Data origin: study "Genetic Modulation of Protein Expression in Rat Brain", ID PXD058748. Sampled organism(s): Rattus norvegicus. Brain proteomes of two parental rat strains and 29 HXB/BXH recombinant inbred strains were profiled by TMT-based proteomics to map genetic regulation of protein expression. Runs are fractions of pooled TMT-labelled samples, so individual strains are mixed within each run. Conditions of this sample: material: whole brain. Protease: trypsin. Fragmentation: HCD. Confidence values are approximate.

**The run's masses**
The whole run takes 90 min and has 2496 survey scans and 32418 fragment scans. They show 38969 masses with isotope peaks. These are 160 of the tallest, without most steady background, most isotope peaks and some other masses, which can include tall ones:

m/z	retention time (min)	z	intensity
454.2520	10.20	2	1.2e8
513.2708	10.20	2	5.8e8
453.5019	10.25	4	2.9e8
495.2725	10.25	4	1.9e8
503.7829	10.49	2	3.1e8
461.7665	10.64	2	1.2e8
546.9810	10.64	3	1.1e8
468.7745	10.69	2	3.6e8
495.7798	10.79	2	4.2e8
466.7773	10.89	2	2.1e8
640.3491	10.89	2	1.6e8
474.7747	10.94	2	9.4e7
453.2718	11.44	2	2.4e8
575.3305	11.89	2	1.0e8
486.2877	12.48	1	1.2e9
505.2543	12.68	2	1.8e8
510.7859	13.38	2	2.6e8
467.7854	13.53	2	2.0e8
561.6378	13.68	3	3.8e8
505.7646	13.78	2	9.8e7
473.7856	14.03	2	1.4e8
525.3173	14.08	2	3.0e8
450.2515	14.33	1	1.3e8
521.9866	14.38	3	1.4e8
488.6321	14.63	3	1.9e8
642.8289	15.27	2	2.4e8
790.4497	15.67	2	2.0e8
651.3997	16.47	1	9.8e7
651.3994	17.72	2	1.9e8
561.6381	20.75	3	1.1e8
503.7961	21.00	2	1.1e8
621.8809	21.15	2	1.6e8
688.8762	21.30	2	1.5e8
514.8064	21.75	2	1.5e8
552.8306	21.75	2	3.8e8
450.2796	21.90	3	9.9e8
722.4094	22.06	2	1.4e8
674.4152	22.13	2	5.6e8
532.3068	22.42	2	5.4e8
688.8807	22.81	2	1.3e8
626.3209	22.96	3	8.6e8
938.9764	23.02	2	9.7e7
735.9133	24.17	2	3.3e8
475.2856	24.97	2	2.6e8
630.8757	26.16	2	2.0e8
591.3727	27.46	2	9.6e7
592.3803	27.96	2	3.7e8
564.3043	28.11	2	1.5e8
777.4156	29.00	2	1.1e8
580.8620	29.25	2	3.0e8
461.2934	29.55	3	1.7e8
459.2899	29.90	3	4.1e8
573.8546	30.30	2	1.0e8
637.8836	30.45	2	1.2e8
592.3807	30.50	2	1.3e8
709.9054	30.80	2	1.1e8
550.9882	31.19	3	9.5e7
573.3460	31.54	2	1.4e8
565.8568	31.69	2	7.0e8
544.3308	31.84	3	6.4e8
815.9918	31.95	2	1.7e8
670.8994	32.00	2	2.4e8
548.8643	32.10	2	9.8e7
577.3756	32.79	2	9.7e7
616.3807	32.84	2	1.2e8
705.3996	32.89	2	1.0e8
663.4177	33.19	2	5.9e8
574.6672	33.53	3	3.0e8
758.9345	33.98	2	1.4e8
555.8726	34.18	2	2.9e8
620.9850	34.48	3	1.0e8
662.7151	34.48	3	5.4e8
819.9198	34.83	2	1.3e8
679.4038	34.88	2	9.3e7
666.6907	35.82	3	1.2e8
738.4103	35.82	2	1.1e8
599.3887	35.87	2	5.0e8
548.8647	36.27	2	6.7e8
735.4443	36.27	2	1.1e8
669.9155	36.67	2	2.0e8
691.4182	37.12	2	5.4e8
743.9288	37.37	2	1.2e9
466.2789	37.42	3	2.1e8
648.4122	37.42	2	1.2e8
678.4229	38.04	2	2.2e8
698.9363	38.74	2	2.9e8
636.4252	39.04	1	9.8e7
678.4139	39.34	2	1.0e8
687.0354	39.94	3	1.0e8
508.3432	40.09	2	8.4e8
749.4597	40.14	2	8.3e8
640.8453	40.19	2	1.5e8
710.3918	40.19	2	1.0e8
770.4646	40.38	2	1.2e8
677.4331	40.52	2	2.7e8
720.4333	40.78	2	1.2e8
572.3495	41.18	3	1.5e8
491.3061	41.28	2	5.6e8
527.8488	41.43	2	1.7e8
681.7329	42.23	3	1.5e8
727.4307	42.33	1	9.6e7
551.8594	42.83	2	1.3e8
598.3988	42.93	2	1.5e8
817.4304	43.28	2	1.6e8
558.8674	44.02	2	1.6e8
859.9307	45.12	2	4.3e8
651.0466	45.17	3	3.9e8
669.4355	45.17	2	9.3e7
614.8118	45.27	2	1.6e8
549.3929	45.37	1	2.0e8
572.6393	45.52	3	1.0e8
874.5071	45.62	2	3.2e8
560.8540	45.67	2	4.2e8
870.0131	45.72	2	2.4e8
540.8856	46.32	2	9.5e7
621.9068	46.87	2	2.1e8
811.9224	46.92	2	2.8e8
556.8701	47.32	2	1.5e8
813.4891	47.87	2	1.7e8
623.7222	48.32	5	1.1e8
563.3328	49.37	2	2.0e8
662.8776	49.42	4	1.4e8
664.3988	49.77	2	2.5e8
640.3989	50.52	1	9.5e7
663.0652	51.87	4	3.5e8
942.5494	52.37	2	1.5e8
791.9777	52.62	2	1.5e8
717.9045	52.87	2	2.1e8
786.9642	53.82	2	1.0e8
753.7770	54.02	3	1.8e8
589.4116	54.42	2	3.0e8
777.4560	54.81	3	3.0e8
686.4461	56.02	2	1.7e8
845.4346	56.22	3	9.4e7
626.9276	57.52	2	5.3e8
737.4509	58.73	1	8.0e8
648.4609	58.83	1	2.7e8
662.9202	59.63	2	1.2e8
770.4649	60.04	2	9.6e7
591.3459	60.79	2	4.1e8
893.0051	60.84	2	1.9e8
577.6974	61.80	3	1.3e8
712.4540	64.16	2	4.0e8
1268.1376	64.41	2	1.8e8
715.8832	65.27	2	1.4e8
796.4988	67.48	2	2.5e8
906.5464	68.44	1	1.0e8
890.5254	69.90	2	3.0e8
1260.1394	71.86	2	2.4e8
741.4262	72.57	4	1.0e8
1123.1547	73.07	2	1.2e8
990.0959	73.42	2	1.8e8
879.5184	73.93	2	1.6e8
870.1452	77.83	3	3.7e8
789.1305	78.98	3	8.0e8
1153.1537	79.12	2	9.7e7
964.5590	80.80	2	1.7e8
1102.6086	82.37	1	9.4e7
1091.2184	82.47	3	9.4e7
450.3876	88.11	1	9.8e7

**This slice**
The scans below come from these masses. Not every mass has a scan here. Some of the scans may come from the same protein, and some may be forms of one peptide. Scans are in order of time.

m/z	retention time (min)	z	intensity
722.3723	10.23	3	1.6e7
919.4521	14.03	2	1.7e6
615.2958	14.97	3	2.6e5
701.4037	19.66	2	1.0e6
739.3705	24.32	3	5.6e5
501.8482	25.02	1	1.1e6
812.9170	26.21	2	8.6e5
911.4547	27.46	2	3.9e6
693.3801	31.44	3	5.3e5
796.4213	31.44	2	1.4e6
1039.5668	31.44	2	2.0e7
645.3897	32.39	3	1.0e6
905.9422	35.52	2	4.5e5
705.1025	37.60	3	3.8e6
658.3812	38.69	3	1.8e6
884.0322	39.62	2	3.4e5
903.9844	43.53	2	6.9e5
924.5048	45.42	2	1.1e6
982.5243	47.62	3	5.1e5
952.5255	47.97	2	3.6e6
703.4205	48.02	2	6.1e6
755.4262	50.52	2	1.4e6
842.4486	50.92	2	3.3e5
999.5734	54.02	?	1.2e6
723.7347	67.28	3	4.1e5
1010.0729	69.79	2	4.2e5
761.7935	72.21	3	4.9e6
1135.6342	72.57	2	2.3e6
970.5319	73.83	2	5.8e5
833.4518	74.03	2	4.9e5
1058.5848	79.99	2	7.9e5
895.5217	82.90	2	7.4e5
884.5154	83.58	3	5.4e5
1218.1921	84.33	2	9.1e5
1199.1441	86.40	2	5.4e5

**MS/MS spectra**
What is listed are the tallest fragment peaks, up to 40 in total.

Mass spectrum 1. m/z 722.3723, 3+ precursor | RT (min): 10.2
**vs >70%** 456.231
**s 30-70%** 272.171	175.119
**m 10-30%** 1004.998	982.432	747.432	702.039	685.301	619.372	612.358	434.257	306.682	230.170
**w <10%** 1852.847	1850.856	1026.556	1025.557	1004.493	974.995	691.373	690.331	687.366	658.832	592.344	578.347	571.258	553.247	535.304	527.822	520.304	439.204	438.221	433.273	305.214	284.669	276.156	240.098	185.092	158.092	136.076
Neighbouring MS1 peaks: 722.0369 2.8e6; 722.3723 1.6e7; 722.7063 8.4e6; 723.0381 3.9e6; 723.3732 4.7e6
Peak identities:
- y4, 456.231
- y1, 175.119
- y10, 982.432
- y7, 685.301
- b1, 434.257
- tag ion, 305.214
- b5^2+, 592.344
- y5, 571.258
- y5-H2O, 553.247
- y4-NH3, 439.204
- y4-H2O, 438.221
- y1-NH3, 158.092
- b2, 535.304
- b4^2+, 527.822
Possible identities:
- (tmtpro)-ETSK(tmtpro)EPAEGGDGSHR, probability 99%
Source protein: Vesicle amine transport 1-like (Vat1l, M0R3N4)

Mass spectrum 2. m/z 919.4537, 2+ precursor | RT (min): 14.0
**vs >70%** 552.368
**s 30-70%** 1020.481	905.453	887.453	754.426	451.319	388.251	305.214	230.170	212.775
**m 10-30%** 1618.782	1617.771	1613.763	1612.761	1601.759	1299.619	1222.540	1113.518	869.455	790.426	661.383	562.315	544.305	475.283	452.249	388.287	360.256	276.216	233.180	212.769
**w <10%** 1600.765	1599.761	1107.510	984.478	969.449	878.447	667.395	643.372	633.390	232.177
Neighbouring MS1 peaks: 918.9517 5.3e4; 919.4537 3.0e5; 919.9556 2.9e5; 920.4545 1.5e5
Peak identities:
- y2, 552.368
- y4, 754.426
- b6-CH4SO, 905.453
- b7-CH4SO, 1020.481
- tag ion, 305.214
- y1, 451.319
- prec-CH4SO^2+, 887.453
- y5, 869.455
- b9-CH4SO, 1222.540
- b3-CH4SO, 562.315
- b2-CH4SO, 475.283
- b1, 452.249
- b4-CH4SO, 661.383
- b5-CH4SO, 790.426
- y7, 1113.518
- y9, 1299.619
- b6, 969.449
- y3, 667.395
- y6, 984.478
- b8-CH4SO, 1107.510
Possible identities:
- (tmtpro)-M(ox)SSVEDDSDTK(tmtpro), probability 99%
Source protein: Scaffold attachment factor B1 (Safb, O88453)

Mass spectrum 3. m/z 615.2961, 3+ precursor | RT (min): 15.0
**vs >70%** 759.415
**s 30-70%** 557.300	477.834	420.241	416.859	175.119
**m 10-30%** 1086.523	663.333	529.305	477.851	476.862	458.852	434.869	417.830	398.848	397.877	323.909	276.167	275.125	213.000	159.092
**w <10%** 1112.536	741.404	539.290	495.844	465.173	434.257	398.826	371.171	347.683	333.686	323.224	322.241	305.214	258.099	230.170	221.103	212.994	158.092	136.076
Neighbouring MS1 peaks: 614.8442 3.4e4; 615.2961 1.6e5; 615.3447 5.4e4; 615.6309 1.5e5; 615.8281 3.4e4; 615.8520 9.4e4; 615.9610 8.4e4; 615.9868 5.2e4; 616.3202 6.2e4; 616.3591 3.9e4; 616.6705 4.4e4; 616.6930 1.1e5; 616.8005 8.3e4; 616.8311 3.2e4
Peak identities:
- y6, 759.415
- b1, 420.241
- b2, 557.300
- y1, 175.119
- a2, 529.305
- int. HH, 275.125
- imm(W), 159.092
- y2, 276.167
- y9-CH4SO, 1086.523
- y1-NH3, 158.092
- b2-H2O, 539.290
- int. PSW, 371.171
- y6-H2O, 741.404
- b3^2+, 347.683
- tag ion, 305.214
Possible identities:
- (tmtpro)-DHHM(ox)EDPSWITR, probability 99%
Source protein: Zinc finger and BTB domain containing 20 (Zbtb20, D4A1U1)

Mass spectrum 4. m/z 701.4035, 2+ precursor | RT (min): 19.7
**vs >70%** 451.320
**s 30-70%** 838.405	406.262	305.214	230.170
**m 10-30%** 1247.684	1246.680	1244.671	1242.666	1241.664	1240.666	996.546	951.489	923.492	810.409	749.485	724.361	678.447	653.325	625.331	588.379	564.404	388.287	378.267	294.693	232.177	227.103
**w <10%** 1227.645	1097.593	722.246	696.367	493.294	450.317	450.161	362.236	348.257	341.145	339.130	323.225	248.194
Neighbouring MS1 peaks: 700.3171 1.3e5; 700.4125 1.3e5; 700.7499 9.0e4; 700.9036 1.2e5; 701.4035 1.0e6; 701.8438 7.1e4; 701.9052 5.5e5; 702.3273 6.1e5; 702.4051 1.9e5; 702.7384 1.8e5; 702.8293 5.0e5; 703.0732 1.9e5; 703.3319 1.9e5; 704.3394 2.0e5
Peak identities:
- y1, 451.320
- b5, 838.405
- tag ion, 305.214
- b1, 406.262
- b6, 951.489
- y2, 564.404
- y3, 678.447
- b3, 653.325
- b4, 724.361
- y4, 749.485
- a3, 625.331
- a6, 923.492
- a1, 378.267
- a5, 810.409
- y6, 996.546
- b2, 493.294
- a4, 696.367
Possible identities:
- (tmtpro)-TSC(cam)ANLK(tmtpro), probability 99%
Source protein: Rap guanine nucleotide exchange factor 2 (Rapgef2, A0ABK0LJJ5)

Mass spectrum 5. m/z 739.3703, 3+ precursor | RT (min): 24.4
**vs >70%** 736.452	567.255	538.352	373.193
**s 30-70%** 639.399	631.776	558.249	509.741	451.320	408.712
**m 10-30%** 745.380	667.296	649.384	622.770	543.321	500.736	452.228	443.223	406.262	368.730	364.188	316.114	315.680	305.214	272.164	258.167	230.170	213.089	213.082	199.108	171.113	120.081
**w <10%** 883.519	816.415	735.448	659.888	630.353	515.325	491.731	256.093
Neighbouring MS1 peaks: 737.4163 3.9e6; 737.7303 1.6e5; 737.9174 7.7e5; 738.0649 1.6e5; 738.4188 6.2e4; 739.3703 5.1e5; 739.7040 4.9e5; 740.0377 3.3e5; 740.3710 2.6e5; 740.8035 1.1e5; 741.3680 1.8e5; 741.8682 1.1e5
Peak identities:
- y4, 736.452
- b8^2+, 567.255
- b4^2+, 373.193
- y2, 538.352
- y3, 639.399
- b7^2+, 509.741
- b5^2+, 408.712
- b9^2+, 631.776
- b8-H2O^2+, 558.249
- y1, 451.320
- b1, 406.262
- b4, 745.380
- b2, 543.321
- b6-H2O^2+, 443.223
- b6^2+, 452.228
- int. PT-CO, 171.113
- imm(F), 120.081
- b4-H2O^2+, 364.188
- y4^2+, 368.730
- tag ion, 305.214
- b7-H2O^2+, 500.736
- int. DEA, 316.114
- b10^2+, 667.296
- b2^2+, 272.164
- int. PT, 199.108
- b9-H2O^2+, 622.770
- b3^2+, 315.680
- b5, 816.415
- a2, 515.325
- b3, 630.353
- y5, 883.519
Possible identities:
- (tmtpro)-THSDASDDEAFPTSK(tmtpro), probability 99%
Source protein: Rho GTPase-activating protein 5 (Arhgap5, A6HBI5)

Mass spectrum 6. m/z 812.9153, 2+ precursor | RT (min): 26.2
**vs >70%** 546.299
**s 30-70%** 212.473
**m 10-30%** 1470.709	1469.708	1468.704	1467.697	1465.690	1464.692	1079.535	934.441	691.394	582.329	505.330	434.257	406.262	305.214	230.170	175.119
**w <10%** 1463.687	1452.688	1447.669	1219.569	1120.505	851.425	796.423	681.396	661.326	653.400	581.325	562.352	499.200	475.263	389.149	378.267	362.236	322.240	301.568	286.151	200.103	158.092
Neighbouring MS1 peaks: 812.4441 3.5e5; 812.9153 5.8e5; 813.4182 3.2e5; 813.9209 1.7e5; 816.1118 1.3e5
Peak identities:
- y5, 546.299
- b1, 406.262
- y1, 175.119
- tag ion, 305.214
- b2, 505.330
- b4, 691.394
- y8, 934.441
- b7, 1079.535
- y2-NH3, 286.151
- y10, 1120.505
- y4, 475.263
- a1, 378.267
- b5, 851.425
- y1-NH3, 158.092
- y11, 1219.569
- int. C(cam)LD, 389.149
- y6, 661.326
- int. AQ, 200.103
- b3, 562.352
Possible identities:
- (tmtpro)-TVGEC(cam)LDATAQR, probability 99%
Source protein: Medium-chain acyl-CoA ligase ACSF2, mitochondrial (Acsf2, Q499N5)

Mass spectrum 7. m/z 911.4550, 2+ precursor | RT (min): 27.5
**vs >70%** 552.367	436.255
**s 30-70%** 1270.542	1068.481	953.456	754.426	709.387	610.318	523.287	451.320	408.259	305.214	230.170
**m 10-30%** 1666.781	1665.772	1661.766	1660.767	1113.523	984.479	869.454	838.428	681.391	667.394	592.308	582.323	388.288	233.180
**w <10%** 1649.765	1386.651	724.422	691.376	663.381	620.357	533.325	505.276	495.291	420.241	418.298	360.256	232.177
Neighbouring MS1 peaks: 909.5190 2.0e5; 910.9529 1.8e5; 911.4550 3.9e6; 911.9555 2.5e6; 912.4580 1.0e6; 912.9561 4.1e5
Compared with scan 2, the neutral mass is about 16.00 Da lighter. The peaks in common include scan 2's y1, y2, y3, y4, y5, y6 and y7. Shifted by that mass: scan 2's b1 to 436.255, b6 to 953.456.
Peak identities:
- y2, 552.367
- b1, 436.255
- tag ion, 305.214
- y1, 451.320
- y4, 754.426
- a1, 408.259
- b3, 610.318
- b7, 1068.481
- b6, 953.456
- b4, 709.387
- b2, 523.287
- b9, 1270.542
- y5, 869.454
- b3-H2O, 592.308
- b5, 838.428
- a4, 681.391
- y6, 984.479
- a3, 582.323
- y3, 667.394
- y7, 1113.523
- b4-H2O, 691.376
- a2, 495.291
- y10, 1386.651
- b2-H2O, 505.276
Possible identities:
- (tmtpro)-MSSVEDDSDTK(tmtpro), probability 99%
Source protein: Scaffold attachment factor B1 (Safb, O88453)

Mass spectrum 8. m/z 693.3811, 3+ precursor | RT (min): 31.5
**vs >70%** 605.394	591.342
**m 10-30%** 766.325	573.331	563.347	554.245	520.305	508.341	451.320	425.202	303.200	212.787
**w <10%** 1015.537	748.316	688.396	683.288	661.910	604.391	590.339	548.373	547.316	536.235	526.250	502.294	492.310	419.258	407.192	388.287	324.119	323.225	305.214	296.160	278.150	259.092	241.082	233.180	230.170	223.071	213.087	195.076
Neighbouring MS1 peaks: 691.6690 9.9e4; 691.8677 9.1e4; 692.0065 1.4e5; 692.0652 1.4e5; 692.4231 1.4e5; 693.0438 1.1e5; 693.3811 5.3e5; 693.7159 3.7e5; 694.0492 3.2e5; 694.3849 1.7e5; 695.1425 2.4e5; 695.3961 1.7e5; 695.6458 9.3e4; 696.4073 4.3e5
Peak identities:
- b3, 591.342
- y3, 605.394
- y1, 451.320
- b2, 520.305
- y2, 508.341
- int. PPTEE, 554.245
- a3, 563.347
- y3^2+, 303.200
- b3-H2O, 573.331
- int. PPTE, 425.202
- tag ion, 305.214
- int. EE-H2O, 241.082
- b1, 419.258
- int. PPTEEE, 683.288
- int. PPT-H2O, 278.150
- b2-H2O, 502.294
- int. PPT, 296.160
- b7, 1015.537
- int. EE, 259.092
- b4, 688.396
- a2, 492.310
Possible identities:
- (tmtpro)-NTAPPTEEETVPGK(tmtpro), probability 99%
Source protein: Microtubule-associated protein 4 (Map4, Q5M7W5)

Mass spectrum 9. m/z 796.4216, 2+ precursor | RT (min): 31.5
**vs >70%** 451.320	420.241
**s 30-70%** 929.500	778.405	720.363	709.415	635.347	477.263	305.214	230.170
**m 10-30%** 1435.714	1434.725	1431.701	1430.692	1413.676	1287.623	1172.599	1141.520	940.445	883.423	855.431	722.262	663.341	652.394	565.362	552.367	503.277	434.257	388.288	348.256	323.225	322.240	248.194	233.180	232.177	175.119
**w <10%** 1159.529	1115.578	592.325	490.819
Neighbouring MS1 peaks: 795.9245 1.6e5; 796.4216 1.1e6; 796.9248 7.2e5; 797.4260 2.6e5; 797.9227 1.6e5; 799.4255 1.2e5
Peak identities:
- b1, 420.241
- y1, 451.320
- tag ion, 305.214
- y4, 709.415
- b4, 720.363
- a3, 635.347
- y6, 929.500
- b2, 477.263
- b5, 883.423
- a5, 855.431
- y2, 565.362
- b3, 663.341
- b6, 940.445
- y3, 652.394
- y8, 1172.599
- b8, 1141.520
- y7, 1115.578
Possible identities:
- (tmtpro)-DGWGYGSNK(tmtpro), probability 99%
Source protein: Scaffold attachment factor B1 (Safb, O88453)

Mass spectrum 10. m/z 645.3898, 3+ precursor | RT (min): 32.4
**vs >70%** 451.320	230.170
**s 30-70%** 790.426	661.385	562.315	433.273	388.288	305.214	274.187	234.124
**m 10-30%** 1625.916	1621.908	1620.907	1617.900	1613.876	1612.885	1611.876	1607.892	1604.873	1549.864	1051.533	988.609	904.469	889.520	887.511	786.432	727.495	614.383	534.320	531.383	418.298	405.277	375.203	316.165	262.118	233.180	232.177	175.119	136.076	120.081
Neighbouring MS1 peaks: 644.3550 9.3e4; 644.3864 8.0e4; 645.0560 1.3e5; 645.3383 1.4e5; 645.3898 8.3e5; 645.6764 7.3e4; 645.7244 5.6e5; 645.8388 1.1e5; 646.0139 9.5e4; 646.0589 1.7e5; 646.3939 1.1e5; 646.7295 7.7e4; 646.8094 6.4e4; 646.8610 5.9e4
Peak identities:
- y1, 451.320
- b2, 562.315
- tag ion, 305.214
- b1, 433.273
- b4, 790.426
- b3, 661.385
- b5, 904.469
- imm(F), 120.081
- b6, 1051.533
- a2, 534.320
- a1, 405.277
Possible identities:
- (tmtpro)-QEVENFK(tmtpro)K(tmtpro), probability 99%
Source protein: La ribonucleoprotein 1, translational regulator (Larp1, A0A8I6GJC3)

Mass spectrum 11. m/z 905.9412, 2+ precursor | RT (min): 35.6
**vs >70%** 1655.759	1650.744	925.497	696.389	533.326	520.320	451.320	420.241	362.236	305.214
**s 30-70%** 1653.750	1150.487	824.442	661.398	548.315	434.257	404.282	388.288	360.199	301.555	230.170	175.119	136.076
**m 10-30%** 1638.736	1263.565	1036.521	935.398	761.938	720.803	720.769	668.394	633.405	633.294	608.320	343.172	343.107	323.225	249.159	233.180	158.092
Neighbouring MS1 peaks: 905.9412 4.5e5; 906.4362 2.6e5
Peak identities:
- b1, 362.236
- tag ion, 305.214
- a2, 520.320
- b2, 548.315
- y3, 360.199
- b3, 661.398
- y1, 175.119
- y11, 1150.487
- y12, 1263.565
- y3-NH3, 343.172
- y9, 935.398
- b6, 1036.521
- y6, 633.294
- y1-NH3, 158.092
- a3, 633.405
Possible identities:
- (tmtpro)-GWLSQC(cam)AASGENAR, probability 99%
Source protein: A-kinase anchor protein 1, mitochondrial (Akap1, O88884)

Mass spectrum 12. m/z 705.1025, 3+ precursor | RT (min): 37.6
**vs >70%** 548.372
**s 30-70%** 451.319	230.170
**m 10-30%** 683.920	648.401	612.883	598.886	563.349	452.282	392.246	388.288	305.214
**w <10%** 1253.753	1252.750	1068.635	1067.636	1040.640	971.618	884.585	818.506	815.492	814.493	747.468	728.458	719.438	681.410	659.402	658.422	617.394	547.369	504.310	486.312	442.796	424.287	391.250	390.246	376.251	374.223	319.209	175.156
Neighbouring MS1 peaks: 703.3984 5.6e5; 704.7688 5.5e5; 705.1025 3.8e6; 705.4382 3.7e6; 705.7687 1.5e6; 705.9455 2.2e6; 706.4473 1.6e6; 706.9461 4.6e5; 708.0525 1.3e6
Peak identities:
- y2, 548.372
- y1, 451.319
- b7^2+, 648.401
- tag ion, 305.214
- b5^2+, 563.349
- b8^2+, 683.920
- b6^2+, 612.883
- b1, 452.282
- y3-NH3, 659.402
- b3^2+, 486.312
- b2^2+, 442.796
- int. K(tmtpro)SP, 617.394
- b9^2+, 719.438
- y4, 747.468
- b3, 971.618
- b2, 884.585
- a1, 424.287
- y3-H2O, 658.422
- y5, 818.506
Possible identities:
- (tmtpro)-FK(tmtpro)SPGVAAAQPK(tmtpro), probability 99%
Source protein: Electrogenic aspartate/glutamate antiporter SLC25A12, mitochondrial (Slc25a12, F1LX07)

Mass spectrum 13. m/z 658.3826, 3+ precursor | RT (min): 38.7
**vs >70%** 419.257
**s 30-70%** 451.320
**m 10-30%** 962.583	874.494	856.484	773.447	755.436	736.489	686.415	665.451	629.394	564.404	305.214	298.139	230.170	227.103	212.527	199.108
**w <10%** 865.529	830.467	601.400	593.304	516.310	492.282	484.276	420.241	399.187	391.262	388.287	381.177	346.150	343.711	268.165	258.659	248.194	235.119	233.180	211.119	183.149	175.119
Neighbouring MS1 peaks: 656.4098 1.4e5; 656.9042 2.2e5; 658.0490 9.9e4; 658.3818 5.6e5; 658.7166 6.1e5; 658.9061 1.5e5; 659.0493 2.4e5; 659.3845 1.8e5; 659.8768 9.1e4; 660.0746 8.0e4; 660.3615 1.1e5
Peak identities:
- b1, 419.257
- y1, 451.320
- int. PE, 227.103
- y2, 564.404
- y6, 962.583
- int. PE-CO, 199.108
- y4, 736.489
- b6-H2O, 856.484
- b4, 686.415
- b3, 629.394
- int. PEA, 298.139
- tag ion, 305.214
- y3, 665.451
- b6, 874.494
- b5, 773.447
- b5-H2O, 755.436
- a3, 601.400
- y5, 865.529
- a1, 391.262
- b2, 516.310
- int. HP, 235.119
- int. PEAT, 399.187
- int. PLGSTH, 593.304
- int. PLG, 268.165
Possible identities:
- (tmtpro)-NPLGSTHPEATLK(tmtpro), probability 99%
Source protein: Lipopolysaccharide-responsive and beige-like anchor protein (Lrba, A0A0G2JYR4)

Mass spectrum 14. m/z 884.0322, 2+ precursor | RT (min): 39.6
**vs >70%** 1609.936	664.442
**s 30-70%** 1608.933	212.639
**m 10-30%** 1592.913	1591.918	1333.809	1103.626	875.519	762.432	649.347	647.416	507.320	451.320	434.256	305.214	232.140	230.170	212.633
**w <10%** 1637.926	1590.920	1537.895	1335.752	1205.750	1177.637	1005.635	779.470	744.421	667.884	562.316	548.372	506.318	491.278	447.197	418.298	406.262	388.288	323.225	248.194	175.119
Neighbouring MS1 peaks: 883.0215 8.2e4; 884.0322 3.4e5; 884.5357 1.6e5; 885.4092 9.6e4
Peak identities:
- y3, 664.442
- y1, 451.320
- b1, 434.256
- tag ion, 305.214
- y3-NH3, 647.416
- y10, 1333.809
- b8, 1103.626
- b5, 762.432
- b6, 875.519
- b4, 649.347
- b3, 562.316
- y8, 1205.750
- b2, 491.278
- y6, 1005.635
- a1, 406.262
- b5-H2O, 744.421
- y4, 779.470
Possible identities:
- (tmtpro)-EGASILLDGRK(tmtpro), probability 99%
Source protein: Methylmalonate-semialdehyde/malonate-semialdehyde dehydrogenase [acylating], mitochondrial (Aldh6a1, Q02253)

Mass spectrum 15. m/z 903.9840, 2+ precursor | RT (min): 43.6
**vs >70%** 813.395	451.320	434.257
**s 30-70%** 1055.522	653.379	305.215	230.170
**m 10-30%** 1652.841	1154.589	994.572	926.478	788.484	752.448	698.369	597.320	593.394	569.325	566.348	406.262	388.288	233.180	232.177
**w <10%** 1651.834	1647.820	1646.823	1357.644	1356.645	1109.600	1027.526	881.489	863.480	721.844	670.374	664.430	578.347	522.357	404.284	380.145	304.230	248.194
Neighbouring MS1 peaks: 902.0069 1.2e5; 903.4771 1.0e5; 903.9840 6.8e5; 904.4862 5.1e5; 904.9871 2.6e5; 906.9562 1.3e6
Peak identities:
- y1, 451.320
- b4, 813.395
- b1, 434.257
- b6, 1055.522
- y3, 653.379
- tag ion, 305.215
- b5, 926.478
- a1, 406.262
- b2, 597.320
- y4, 752.448
- b7, 1154.589
- y2, 566.348
- b3, 698.369
- a2, 569.325
- y6, 994.572
- a3, 670.374
- a6, 1027.526
- b9 iso1, 1357.644
- y5, 881.489
- int. YTD, 380.145
- b9, 1356.645
- y5-H2O, 863.480
- y7, 1109.600
Possible identities:
- (tmtpro)-EYTDLEVSDK(tmtpro), probability 99%
Source protein: Reticulon-4 (Rtn4, Q9JK11)

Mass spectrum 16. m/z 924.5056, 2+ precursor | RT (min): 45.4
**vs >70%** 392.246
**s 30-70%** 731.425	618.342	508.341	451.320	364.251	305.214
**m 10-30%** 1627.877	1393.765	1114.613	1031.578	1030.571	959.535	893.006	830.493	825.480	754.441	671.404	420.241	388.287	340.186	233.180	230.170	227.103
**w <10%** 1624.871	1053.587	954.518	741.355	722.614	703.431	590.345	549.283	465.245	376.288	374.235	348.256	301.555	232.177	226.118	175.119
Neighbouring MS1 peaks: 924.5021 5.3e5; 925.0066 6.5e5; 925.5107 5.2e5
Peak identities:
- b1, 392.246
- y2, 508.341
- y1, 451.320
- tag ion, 305.214
- a1, 364.251
- b4, 731.425
- b3, 618.342
- y3, 671.404
- y4-CH4SO, 754.441
- y5-CH4SO, 825.480
- int. PE, 227.103
- b6, 959.535
- b5, 830.493
- int. PEL, 340.186
- b7, 1030.571
- a4, 703.431
- a3, 590.345
- y6-CH4SO, 954.518
- y7-CH4SO, 1053.587
Possible identities:
- (tmtpro)-SPELVEAM(ox)YGK(tmtpro), probability 99%
Source protein: Ataxin-10 (Atxn10, Q9ER24)

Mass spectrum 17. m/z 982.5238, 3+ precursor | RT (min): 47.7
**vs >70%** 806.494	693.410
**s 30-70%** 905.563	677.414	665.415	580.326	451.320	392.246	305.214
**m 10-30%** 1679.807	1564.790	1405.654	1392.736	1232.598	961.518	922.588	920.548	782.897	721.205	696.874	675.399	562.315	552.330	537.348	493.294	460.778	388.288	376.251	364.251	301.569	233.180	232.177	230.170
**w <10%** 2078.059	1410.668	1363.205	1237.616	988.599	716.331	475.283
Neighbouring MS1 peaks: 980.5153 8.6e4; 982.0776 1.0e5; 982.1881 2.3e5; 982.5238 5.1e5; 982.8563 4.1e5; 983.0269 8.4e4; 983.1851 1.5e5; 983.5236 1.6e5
Peak identities:
- b5, 806.494
- b4, 693.410
- b3, 580.326
- b6, 905.563
- y3, 677.414
- y1, 451.320
- b1, 392.246
- a4, 665.415
- tag ion, 305.214
- y10^2+, 696.874
- b3-H2O, 562.315
- y10, 1392.736
- y12^2+, 782.897
- y12, 1564.790
- b4-H2O, 675.399
- y5, 920.548
- y13, 1679.807
- a3, 552.330
- y5^2+, 460.778
- a1, 364.251
- b2, 493.294
- b2-H2O, 475.283
- b7-CH4SO, 988.599
Possible identities:
- (tmtpro)-STSILVM(ox)LTDGDANTGESRPEK(tmtpro), probability 90%
Source protein: Inter-alpha-trypsin inhibitor heavy chain H3 (Itih3, Q63416)

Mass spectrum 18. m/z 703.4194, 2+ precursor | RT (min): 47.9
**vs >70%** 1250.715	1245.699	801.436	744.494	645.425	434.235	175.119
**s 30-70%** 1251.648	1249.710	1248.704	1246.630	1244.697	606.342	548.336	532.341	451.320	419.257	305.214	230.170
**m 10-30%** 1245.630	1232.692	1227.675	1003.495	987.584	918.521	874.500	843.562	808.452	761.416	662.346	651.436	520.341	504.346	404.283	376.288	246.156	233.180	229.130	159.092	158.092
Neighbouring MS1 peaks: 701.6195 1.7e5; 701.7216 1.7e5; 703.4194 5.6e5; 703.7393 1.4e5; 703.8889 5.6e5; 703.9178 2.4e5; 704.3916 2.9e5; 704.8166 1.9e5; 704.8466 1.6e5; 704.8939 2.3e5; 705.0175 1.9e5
Peak identities:
- y1, 175.119
- y4, 434.235
- b3, 645.425
- b4, 744.494
- b1, 419.257
- b2, 532.341
- tag ion, 305.214
- y1-NH3, 158.092
- a2, 504.346
- y8, 874.500
- b5, 843.562
- y9, 987.584
- y7, 761.416
- y6, 662.346
- y2-NH3, 229.130
- y2, 246.156
Possible identities:
- (tmtpro)-NLLVVETSAR, probability 99%
Source protein: Rho GTPase-activating protein 5 (Arhgap5, A6HBI5)

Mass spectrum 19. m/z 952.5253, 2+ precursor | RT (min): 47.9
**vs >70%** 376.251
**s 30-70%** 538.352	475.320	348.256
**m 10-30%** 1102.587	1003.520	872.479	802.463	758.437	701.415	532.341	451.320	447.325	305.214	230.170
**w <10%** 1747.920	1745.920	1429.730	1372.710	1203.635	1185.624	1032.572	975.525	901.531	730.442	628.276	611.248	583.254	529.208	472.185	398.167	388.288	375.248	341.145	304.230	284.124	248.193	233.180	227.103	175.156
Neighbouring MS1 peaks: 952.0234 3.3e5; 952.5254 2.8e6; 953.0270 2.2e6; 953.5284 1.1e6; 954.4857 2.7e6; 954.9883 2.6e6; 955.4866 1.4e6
Peak identities:
- b1, 376.251
- b2, 475.320
- a1, 348.256
- y2, 538.352
- y4, 802.463
- b3, 532.341
- y1, 451.320
- tag ion, 305.214
- b6, 872.479
- y3, 701.415
- b7, 1003.520
- a2, 447.325
- b5, 758.437
- b8, 1102.587
- y5, 901.531
- int. PEN, 341.145
- y10, 1429.730
- a7, 975.525
- b9, 1203.635
- int. PE, 227.103
- int. GPE, 284.124
- y6, 1032.572
- b9-H2O, 1185.624
- int. PENM, 472.185
- a5, 730.442
- int. GPEN, 398.167
- y9, 1372.710
Possible identities:
- (tmtpro)-AVGPENMVTYSK(tmtpro), probability 99%
Source protein: OX-2 membrane glycoprotein (Cd200, P04218)

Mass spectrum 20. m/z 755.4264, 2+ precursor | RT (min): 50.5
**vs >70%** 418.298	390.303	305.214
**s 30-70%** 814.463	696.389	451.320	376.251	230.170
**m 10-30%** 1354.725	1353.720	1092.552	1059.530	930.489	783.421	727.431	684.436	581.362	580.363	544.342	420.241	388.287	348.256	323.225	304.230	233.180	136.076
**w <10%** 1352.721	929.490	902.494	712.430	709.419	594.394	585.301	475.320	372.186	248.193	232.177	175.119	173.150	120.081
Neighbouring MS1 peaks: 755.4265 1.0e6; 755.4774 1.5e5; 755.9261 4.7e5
Peak identities:
- b1, 418.298
- tag ion, 305.214
- a1, 390.303
- y1, 451.320
- b3, 696.389
- y4, 814.463
- b2, 581.362
- y2, 580.363
- y6, 1092.552
- b4, 783.421
- y3, 727.431
- b5, 930.489
- imm(Y), 136.076
- b6, 1059.530
- y5, 929.490
- a5, 902.494
- imm(F), 120.081
- y3-H2O, 709.419
Possible identities:
- (tmtpro)-IYDSFEK(tmtpro), probability 99%
Source protein: RNA helicase (Rig1, A0A8I6GKW7)

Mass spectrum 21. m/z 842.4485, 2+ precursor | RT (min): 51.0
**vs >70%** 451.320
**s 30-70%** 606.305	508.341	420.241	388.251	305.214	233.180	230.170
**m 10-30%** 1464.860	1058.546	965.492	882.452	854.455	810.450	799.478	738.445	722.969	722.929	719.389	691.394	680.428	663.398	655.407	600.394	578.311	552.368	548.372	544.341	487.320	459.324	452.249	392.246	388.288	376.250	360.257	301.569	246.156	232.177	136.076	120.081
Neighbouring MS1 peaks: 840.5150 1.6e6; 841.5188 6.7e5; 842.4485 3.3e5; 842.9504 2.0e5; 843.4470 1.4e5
Peak identities:
- y1, 451.320
- tag ion, 305.214
- b3, 606.305
- y2, 508.341
- b1, 420.241
- b4, 719.389
- y4-CH4SO, 738.445
- b5, 882.452
- a3, 578.311
- imm(Y), 136.076
- a5, 854.455
- prec-CH4SO^2+, 810.450
- b6-CH4SO, 965.492
- imm(F), 120.081
- y3, 655.407
- a1, 392.246
- a4, 691.394
Possible identities:
- (tmtpro)-DGELYM(ox)FGK(tmtpro), probability 99%
Source protein: RCR-type E3 ubiquitin transferase (Mycbp2, A0A8I6A2N3)

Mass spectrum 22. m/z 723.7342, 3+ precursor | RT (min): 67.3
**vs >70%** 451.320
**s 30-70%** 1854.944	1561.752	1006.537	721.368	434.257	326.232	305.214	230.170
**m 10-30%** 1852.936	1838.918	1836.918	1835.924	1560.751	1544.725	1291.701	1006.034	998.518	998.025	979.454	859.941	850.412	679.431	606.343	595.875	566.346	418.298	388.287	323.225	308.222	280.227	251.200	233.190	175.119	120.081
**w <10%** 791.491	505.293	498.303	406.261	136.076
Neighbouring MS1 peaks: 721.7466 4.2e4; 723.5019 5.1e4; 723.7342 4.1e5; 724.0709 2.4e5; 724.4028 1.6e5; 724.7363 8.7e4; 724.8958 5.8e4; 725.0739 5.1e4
Peak identities:
- y1, 451.320
- b4, 721.368
- b1, 434.257
- tag ion, 305.214
- b12^2+, 859.941
- b6, 979.454
- y2, 566.346
- y3, 679.431
- b5, 850.412
- b3, 606.343
- y7^2+, 595.875
- a1, 406.261
- b2, 505.293
- int. RILD, 498.303
Possible identities:
- (tmtpro)-EATDEELERILDK(tmtpro), probability 99%
Source protein: Cullin-4A (Cul4a, B2RYJ3)

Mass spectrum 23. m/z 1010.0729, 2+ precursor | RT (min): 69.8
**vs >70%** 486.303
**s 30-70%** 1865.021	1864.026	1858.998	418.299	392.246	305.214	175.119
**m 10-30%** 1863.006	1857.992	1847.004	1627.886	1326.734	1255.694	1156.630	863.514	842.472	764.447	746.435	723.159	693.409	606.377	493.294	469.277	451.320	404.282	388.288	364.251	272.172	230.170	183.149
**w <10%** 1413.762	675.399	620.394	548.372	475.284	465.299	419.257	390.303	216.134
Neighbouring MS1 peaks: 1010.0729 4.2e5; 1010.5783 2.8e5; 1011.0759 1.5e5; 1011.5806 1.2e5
Peak identities:
- y4, 486.303
- b1, 392.246
- tag ion, 305.214
- y1, 175.119
- b2, 493.294
- b5, 764.447
- b4, 693.409
- y4-NH3, 469.277
- b6, 863.514
- y11, 1255.694
- b3, 606.377
- y10, 1156.630
- b5-H2O, 746.435
- y12, 1326.734
- y7, 842.472
- y15, 1627.886
- a1, 364.251
- a2, 465.299
- b2-H2O, 475.284
- y13, 1413.762
- b4-H2O, 675.399
Possible identities:
- (tmtpro)-STLSAVSLNNLEPITR, probability 99%
Source protein: UBX domain-containing protein 2A (Ubxn2a, D3ZID8)

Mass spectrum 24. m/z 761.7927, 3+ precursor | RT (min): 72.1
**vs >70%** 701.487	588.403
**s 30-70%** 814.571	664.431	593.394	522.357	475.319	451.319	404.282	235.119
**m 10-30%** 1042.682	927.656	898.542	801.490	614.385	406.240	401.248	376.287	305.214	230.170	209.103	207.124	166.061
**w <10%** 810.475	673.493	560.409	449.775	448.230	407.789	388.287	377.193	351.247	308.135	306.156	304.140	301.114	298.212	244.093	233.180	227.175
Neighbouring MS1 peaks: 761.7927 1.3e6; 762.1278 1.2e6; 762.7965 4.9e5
Peak identities:
- b4, 701.487
- b3, 588.403
- y4, 664.431
- y3, 593.394
- b5, 814.571
- int. PH, 235.119
- b1, 404.282
- y2, 522.357
- b2, 475.319
- y1, 451.319
- y6, 898.542
- a1, 376.287
- tag ion, 305.214
- b7, 1042.682
- int. PH-CO, 207.124
- y5, 801.490
- y5^2+, 401.248
- int. HA, 209.103
- b6, 927.656
- int. ALL, 298.212
- int. PHA, 306.156
- y6^2+, 449.775
- int. LL, 227.175
- a3, 560.409
- b13^2+, 810.475
- int. DQG, 301.114
- int. PHAAA, 448.230
- int. PHAA, 377.193
- a4, 673.493
- int. DQ, 244.093
Possible identities:
- (tmtpro)-VALLLLDQGASPHAAAK(tmtpro), probability 99%
Source protein: Ankyrin-3 (Ank3, O70511)

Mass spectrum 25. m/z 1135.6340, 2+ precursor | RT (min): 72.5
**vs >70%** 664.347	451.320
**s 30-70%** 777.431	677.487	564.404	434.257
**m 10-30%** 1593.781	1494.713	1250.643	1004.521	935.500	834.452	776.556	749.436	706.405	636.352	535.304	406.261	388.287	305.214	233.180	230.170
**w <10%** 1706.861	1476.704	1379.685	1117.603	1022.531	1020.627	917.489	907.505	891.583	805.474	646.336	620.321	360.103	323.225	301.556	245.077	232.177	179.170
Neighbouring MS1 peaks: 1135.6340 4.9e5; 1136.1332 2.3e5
Peak identities:
- y1, 451.320
- b3, 664.347
- y2, 564.404
- b1, 434.257
- b4, 777.431
- y3, 677.487
- b11, 1494.713
- b2, 535.304
- b5, 834.452
- tag ion, 305.214
- y4, 776.556
- b9, 1250.643
- a3, 636.352
- b6, 935.500
- a1, 406.261
- b7-H2O, 1004.521
- a4, 749.436
- b12, 1593.781
- b7, 1022.531
- y5, 891.583
- b6-H2O, 917.489
- b8-H2O, 1117.603
- int. DED, 360.103
- b11-H2O, 1476.704
- y6, 1020.627
- b3-H2O, 646.336
- int. DE, 245.077
- b13, 1706.861
- b10, 1379.685
- a6, 907.505
Possible identities:
- (tmtpro)-ETELGTSLDEDVILK(tmtpro), probability 99%
Source protein: Protein 4.1 (Epb41, A6ISR5)

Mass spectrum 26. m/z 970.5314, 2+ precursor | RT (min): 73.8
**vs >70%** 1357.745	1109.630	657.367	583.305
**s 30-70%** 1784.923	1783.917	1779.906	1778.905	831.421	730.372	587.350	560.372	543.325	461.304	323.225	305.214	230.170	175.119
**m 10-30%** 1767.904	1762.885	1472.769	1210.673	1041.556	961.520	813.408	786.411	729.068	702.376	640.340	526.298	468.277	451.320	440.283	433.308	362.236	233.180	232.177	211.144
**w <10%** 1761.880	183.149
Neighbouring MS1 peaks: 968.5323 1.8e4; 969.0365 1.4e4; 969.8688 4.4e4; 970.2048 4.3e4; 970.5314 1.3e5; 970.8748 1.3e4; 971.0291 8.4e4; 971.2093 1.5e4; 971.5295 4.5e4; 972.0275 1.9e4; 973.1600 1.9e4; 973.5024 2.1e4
Peak identities:
- b2, 583.305
- y12, 1357.745
- y6, 657.367
- y10, 1109.630
- b4, 831.421
- y1, 175.119
- y5, 543.325
- tag ion, 305.214
- b3, 730.372
- b1, 468.277
- b6, 1041.556
- a1, 440.283
- y7, 786.411
- y13, 1472.769
- y6-NH3, 640.340
- y5-NH3, 526.298
- a3, 702.376
- b4-H2O, 813.408
- int. PL, 211.144
- y11, 1210.673
- prec-H2O^2+, 961.520
- int. PL-CO, 183.149
Possible identities:
- (tmtpro)-YDFTPLIENPSAIR, probability 90%
Source protein: NFX1-type zinc finger-containing protein 1 (Znfx1, Q7TP99)

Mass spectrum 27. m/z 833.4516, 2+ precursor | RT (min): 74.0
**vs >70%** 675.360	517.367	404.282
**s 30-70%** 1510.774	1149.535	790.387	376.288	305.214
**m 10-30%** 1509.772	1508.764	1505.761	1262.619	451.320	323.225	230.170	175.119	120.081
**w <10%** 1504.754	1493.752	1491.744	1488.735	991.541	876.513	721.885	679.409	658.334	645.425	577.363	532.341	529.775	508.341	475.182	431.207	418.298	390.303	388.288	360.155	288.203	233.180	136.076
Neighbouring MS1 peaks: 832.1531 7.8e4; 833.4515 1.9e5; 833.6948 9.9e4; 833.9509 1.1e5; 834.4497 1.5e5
Peak identities:
- b1, 404.282
- b2, 517.367
- y5, 675.360
- y6, 790.387
- y9, 1149.535
- a1, 376.288
- tag ion, 305.214
- y10, 1262.619
- y1, 175.119
- imm(F), 120.081
- b6, 991.541
- b5, 876.513
- y3-NH3, 431.207
- int. PFDD, 475.182
- y5-NH3, 658.334
- int. PFD, 360.155
- y2, 288.203
Possible identities:
- (tmtpro)-VLPFDDNIC(cam)LR, probability 99%
Source protein: Cadherin EGF LAG seven-pass G-type receptor 2 (Celsr2, A6HV01)

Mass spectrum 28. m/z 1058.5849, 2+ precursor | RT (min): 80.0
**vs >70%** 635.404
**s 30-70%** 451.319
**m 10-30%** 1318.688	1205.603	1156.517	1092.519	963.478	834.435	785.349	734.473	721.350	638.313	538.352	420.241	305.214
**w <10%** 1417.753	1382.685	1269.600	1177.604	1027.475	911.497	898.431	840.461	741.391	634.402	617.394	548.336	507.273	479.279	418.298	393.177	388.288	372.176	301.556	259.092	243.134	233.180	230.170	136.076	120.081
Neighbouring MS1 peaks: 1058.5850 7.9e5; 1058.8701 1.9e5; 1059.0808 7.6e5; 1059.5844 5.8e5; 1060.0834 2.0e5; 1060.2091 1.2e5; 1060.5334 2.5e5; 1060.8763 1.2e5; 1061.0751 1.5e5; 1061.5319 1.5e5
Peak identities:
- y3, 635.404
- y1, 451.319
- b7-CH4SO, 1092.519
- b1, 420.241
- b3, 638.313
- b4-CH4SO, 721.350
- b8-CH4SO, 1205.603
- b4, 785.349
- b6-CH4SO, 963.478
- b7, 1156.517
- b9-CH4SO, 1318.688
- tag ion, 305.214
- b5-CH4SO, 834.435
- y2, 538.352
- y4, 734.473
- b8, 1269.600
- b2, 507.273
- b5, 898.431
- b9, 1382.685
- int. IEE, 372.176
- b6, 1027.475
- b10-CH4SO, 1417.753
- y3-H2O, 617.394
- int. EE, 259.092
- int. IE, 243.134
- a2, 479.279
Possible identities:
- (tmtpro)-DSMM(ox)IEELLVPSK(tmtpro), probability 98%
Source protein: Ankyrin-3 (Ank3, O70511)

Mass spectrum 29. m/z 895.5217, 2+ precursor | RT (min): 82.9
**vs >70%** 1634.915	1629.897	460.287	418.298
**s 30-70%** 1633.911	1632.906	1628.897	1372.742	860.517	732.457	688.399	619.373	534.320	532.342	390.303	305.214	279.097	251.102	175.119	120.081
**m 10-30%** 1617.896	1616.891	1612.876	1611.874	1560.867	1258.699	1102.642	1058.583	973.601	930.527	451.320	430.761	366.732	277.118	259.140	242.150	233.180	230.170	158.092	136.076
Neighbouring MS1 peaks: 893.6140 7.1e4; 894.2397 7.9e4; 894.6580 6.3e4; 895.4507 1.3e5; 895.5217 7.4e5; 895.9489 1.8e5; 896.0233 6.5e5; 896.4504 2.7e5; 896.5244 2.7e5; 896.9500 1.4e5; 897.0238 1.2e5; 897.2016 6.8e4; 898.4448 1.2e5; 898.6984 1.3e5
Peak identities:
- y4, 460.287
- b1, 418.298
- y1, 175.119
- y6, 688.399
- tag ion, 305.214
- a1, 390.303
- b5, 860.517
- b3, 619.373
- y12, 1372.742
- b2, 532.342
- b4, 732.457
- y11, 1258.699
- y8, 930.527
- y2-NH3, 259.140
- y1-NH3, 158.092
- b7, 1102.642
- y9, 1058.583
- int. LQ, 242.150
- b6, 973.601
Possible identities:
- (tmtpro)-INSLQLEVEALTR, probability 99%
Source protein: RUN and FYVE domain containing 3 (Rufy3, A0A0G2K6A9)

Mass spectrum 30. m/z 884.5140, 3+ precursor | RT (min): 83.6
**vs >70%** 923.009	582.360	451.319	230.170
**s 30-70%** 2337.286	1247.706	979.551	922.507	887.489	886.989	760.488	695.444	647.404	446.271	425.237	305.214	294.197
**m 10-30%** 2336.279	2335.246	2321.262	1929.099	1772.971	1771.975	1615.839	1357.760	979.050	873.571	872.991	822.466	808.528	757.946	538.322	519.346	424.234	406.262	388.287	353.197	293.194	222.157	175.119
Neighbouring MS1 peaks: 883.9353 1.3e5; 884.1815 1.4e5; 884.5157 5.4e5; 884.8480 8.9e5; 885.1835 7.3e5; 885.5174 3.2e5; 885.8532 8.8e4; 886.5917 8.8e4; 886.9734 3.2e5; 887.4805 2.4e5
Peak identities:
- y1, 451.319
- y2, 582.360
- b13^2+ iso1, 923.009
- b12^2+ iso1, 887.489
- b13^2+, 922.507
- y3, 695.444
- b12^2+, 886.989
- b14^2+ iso1, 979.551
- b3, 647.404
- b4, 760.488
- tag ion, 305.214
- b1, 406.262
- b14^2+, 979.050
- b5, 873.571
- b12, 1772.971
- b2, 519.346
- b10^2+, 757.946
- b11^2+, 822.466
- y4, 808.528
Possible identities:
- (tmtpro)-TLQILRENLEEEAIIMK(tmtpro), probability 99%
Source protein: NADH dehydrogenase [ubiquinone] 1 alpha subcomplex subunit 13 (Yjefn3, A0ABK0LD16)

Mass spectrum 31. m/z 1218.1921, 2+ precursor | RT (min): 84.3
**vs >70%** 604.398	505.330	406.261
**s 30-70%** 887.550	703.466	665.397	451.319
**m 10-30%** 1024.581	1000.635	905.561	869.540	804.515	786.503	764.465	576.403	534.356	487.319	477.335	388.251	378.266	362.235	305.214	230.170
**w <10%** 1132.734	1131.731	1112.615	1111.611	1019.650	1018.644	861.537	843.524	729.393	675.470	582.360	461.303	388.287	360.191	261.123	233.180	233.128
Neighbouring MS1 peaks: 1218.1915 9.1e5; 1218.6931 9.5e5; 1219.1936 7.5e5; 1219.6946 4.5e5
Peak identities:
- b3, 604.398
- b2, 505.330
- b1, 406.261
- b4, 703.466
- y1, 451.319
- y3-CH4SO, 665.397
- b6-H2O, 887.550
- b2-H2O, 487.319
- tag ion, 305.214
- y6-CH4SO, 1024.581
- b7-H2O, 1000.635
- a3, 576.403
- b5, 804.515
- a2, 477.335
- y4-CH4SO, 764.465
- b6, 905.561
- a1, 378.266
- b5-H2O, 786.503
- y7-CH4SO iso1, 1112.615
- y2, 582.360
- y7-CH4SO, 1111.611
- b8 iso1, 1132.734
- a4, 675.470
- int. PY-CO, 233.128
- y3, 729.393
- int. PY, 261.123
- b8, 1131.731
- b7 iso1, 1019.650
- b7, 1018.644
- int. PYV, 360.191
Possible identities:
- (tmtpro)-TVVVTTILESPYVM(ox)MK(tmtpro), probability 95%
Source protein: Glutamate receptor 2 (Gria2, P19491)

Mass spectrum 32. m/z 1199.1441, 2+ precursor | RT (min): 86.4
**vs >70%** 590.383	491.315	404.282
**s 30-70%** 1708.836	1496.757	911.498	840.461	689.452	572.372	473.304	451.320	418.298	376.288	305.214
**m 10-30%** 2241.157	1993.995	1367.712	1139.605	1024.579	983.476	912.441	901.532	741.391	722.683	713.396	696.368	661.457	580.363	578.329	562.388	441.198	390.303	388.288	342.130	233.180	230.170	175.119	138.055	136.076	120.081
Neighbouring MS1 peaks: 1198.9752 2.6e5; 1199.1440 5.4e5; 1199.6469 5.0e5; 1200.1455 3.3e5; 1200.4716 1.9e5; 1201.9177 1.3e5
Peak identities:
- b2, 491.315
- b1, 404.282
- b3, 590.383
- tag ion, 305.214
- y16, 1708.836
- b4, 689.452
- a1, 376.288
- b3-H2O, 572.372
- b2-H2O, 473.304
- y14, 1496.757
- a3, 562.388
- imm(F), 120.081
- y6, 696.368
- a4, 661.457
- y19, 1993.995
- y9, 983.476
- int. VPDE, 441.198
- y1, 175.119
- y13, 1367.712
- int. PDE, 342.130
- b6, 901.532
- y8, 912.441
Possible identities:
- (tmtpro)-VSVVPDEVATIASEVTSFSR, probability 99%
Source protein: FAD synthase (rCG_62600, A6J6F7)

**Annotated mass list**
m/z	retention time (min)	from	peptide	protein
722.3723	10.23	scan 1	(tmtpro)-ETSK(tmtpro)EPAEGGDGSHR	Vat1l
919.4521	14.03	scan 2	(tmtpro)-M(ox)SSVEDDSDTK(tmtpro)	Safb
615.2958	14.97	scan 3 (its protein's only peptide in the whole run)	(tmtpro)-DHHM(ox)EDPSWITR	Zbtb20 (rests on one peptide)
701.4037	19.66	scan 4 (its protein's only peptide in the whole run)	(tmtpro)-TSC(cam)ANLK(tmtpro)	Rapgef2 (rests on one peptide)
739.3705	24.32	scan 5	(tmtpro)-THSDASDDEAFPTSK(tmtpro)	Arhgap5
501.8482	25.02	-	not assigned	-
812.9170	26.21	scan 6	(tmtpro)-TVGEC(cam)LDATAQR	Acsf2
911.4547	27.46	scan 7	(tmtpro)-MSSVEDDSDTK(tmtpro)	Safb
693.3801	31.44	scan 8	(tmtpro)-NTAPPTEEETVPGK(tmtpro)	Map4
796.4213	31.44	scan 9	(tmtpro)-DGWGYGSNK(tmtpro)	Safb
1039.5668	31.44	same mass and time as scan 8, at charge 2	(tmtpro)-NTAPPTEEETVPGK(tmtpro)	Map4
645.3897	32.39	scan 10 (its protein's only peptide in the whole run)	(tmtpro)-QEVENFK(tmtpro)K(tmtpro)	Larp1 (rests on one peptide)
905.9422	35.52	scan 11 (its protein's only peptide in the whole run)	(tmtpro)-GWLSQC(cam)AASGENAR	Akap1 (rests on one peptide)
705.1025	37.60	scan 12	(tmtpro)-FK(tmtpro)SPGVAAAQPK(tmtpro)	Slc25a12
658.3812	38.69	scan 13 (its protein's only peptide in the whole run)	(tmtpro)-NPLGSTHPEATLK(tmtpro)	Lrba (rests on one peptide)
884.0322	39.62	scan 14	(tmtpro)-EGASILLDGRK(tmtpro)	Aldh6a1
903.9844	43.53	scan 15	(tmtpro)-EYTDLEVSDK(tmtpro)	Rtn4
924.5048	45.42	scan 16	(tmtpro)-SPELVEAM(ox)YGK(tmtpro)	Atxn10
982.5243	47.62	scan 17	(tmtpro)-STSILVM(ox)LTDGDANTGESRPEK(tmtpro)	Itih3
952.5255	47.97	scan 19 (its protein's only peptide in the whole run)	(tmtpro)-AVGPENMVTYSK(tmtpro)	Cd200 (rests on one peptide)
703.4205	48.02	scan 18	(tmtpro)-NLLVVETSAR	Arhgap5
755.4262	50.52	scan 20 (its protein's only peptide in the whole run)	(tmtpro)-IYDSFEK(tmtpro)	Rig1 (rests on one peptide)
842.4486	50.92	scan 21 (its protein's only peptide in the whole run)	(tmtpro)-DGELYM(ox)FGK(tmtpro)	Mycbp2 (rests on one peptide)
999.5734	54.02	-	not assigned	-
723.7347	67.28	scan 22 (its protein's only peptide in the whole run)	(tmtpro)-EATDEELERILDK(tmtpro)	Cul4a (rests on one peptide)
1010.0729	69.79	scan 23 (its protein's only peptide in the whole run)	(tmtpro)-STLSAVSLNNLEPITR	Ubxn2a (rests on one peptide)
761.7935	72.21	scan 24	(tmtpro)-VALLLLDQGASPHAAAK(tmtpro)	Ank3
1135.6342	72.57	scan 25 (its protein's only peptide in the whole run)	(tmtpro)-ETELGTSLDEDVILK(tmtpro)	Epb41 (rests on one peptide)
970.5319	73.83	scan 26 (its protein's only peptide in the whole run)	(tmtpro)-YDFTPLIENPSAIR	Znfx1 (rests on one peptide)
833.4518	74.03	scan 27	(tmtpro)-VLPFDDNIC(cam)LR	Celsr2
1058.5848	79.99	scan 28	(tmtpro)-DSMM(ox)IEELLVPSK(tmtpro)	Ank3
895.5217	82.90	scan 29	(tmtpro)-INSLQLEVEALTR	Rufy3
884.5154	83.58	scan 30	(tmtpro)-TLQILRENLEEEAIIMK(tmtpro)	Yjefn3
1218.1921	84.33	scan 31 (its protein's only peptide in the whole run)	(tmtpro)-TVVVTTILESPYVM(ox)MK(tmtpro)	Gria2 (rests on one peptide)
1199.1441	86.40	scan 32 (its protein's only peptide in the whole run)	(tmtpro)-VSVVPDEVATIASEVTSFSR	FAD synthase (A6J6F7) (rests on one peptide)

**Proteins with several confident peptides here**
- Scans 2, 7 and 9: 2 peptides of Scaffold attachment factor B1 (Safb, O88453). These scans cover residues 404-414 and 820-828 of its 931 residues.
- Scans 5 and 18: 2 peptides of Rho GTPase-activating protein 5 (Arhgap5, A6HBI5). These scans cover residues 221-230 and 1172-1186 of its 1503 residues.
- Scans 24 and 28: 2 peptides of Ankyrin-3 (Ank3, O70511). These scans cover residues 621-637 and 941-953 of its 2622 residues.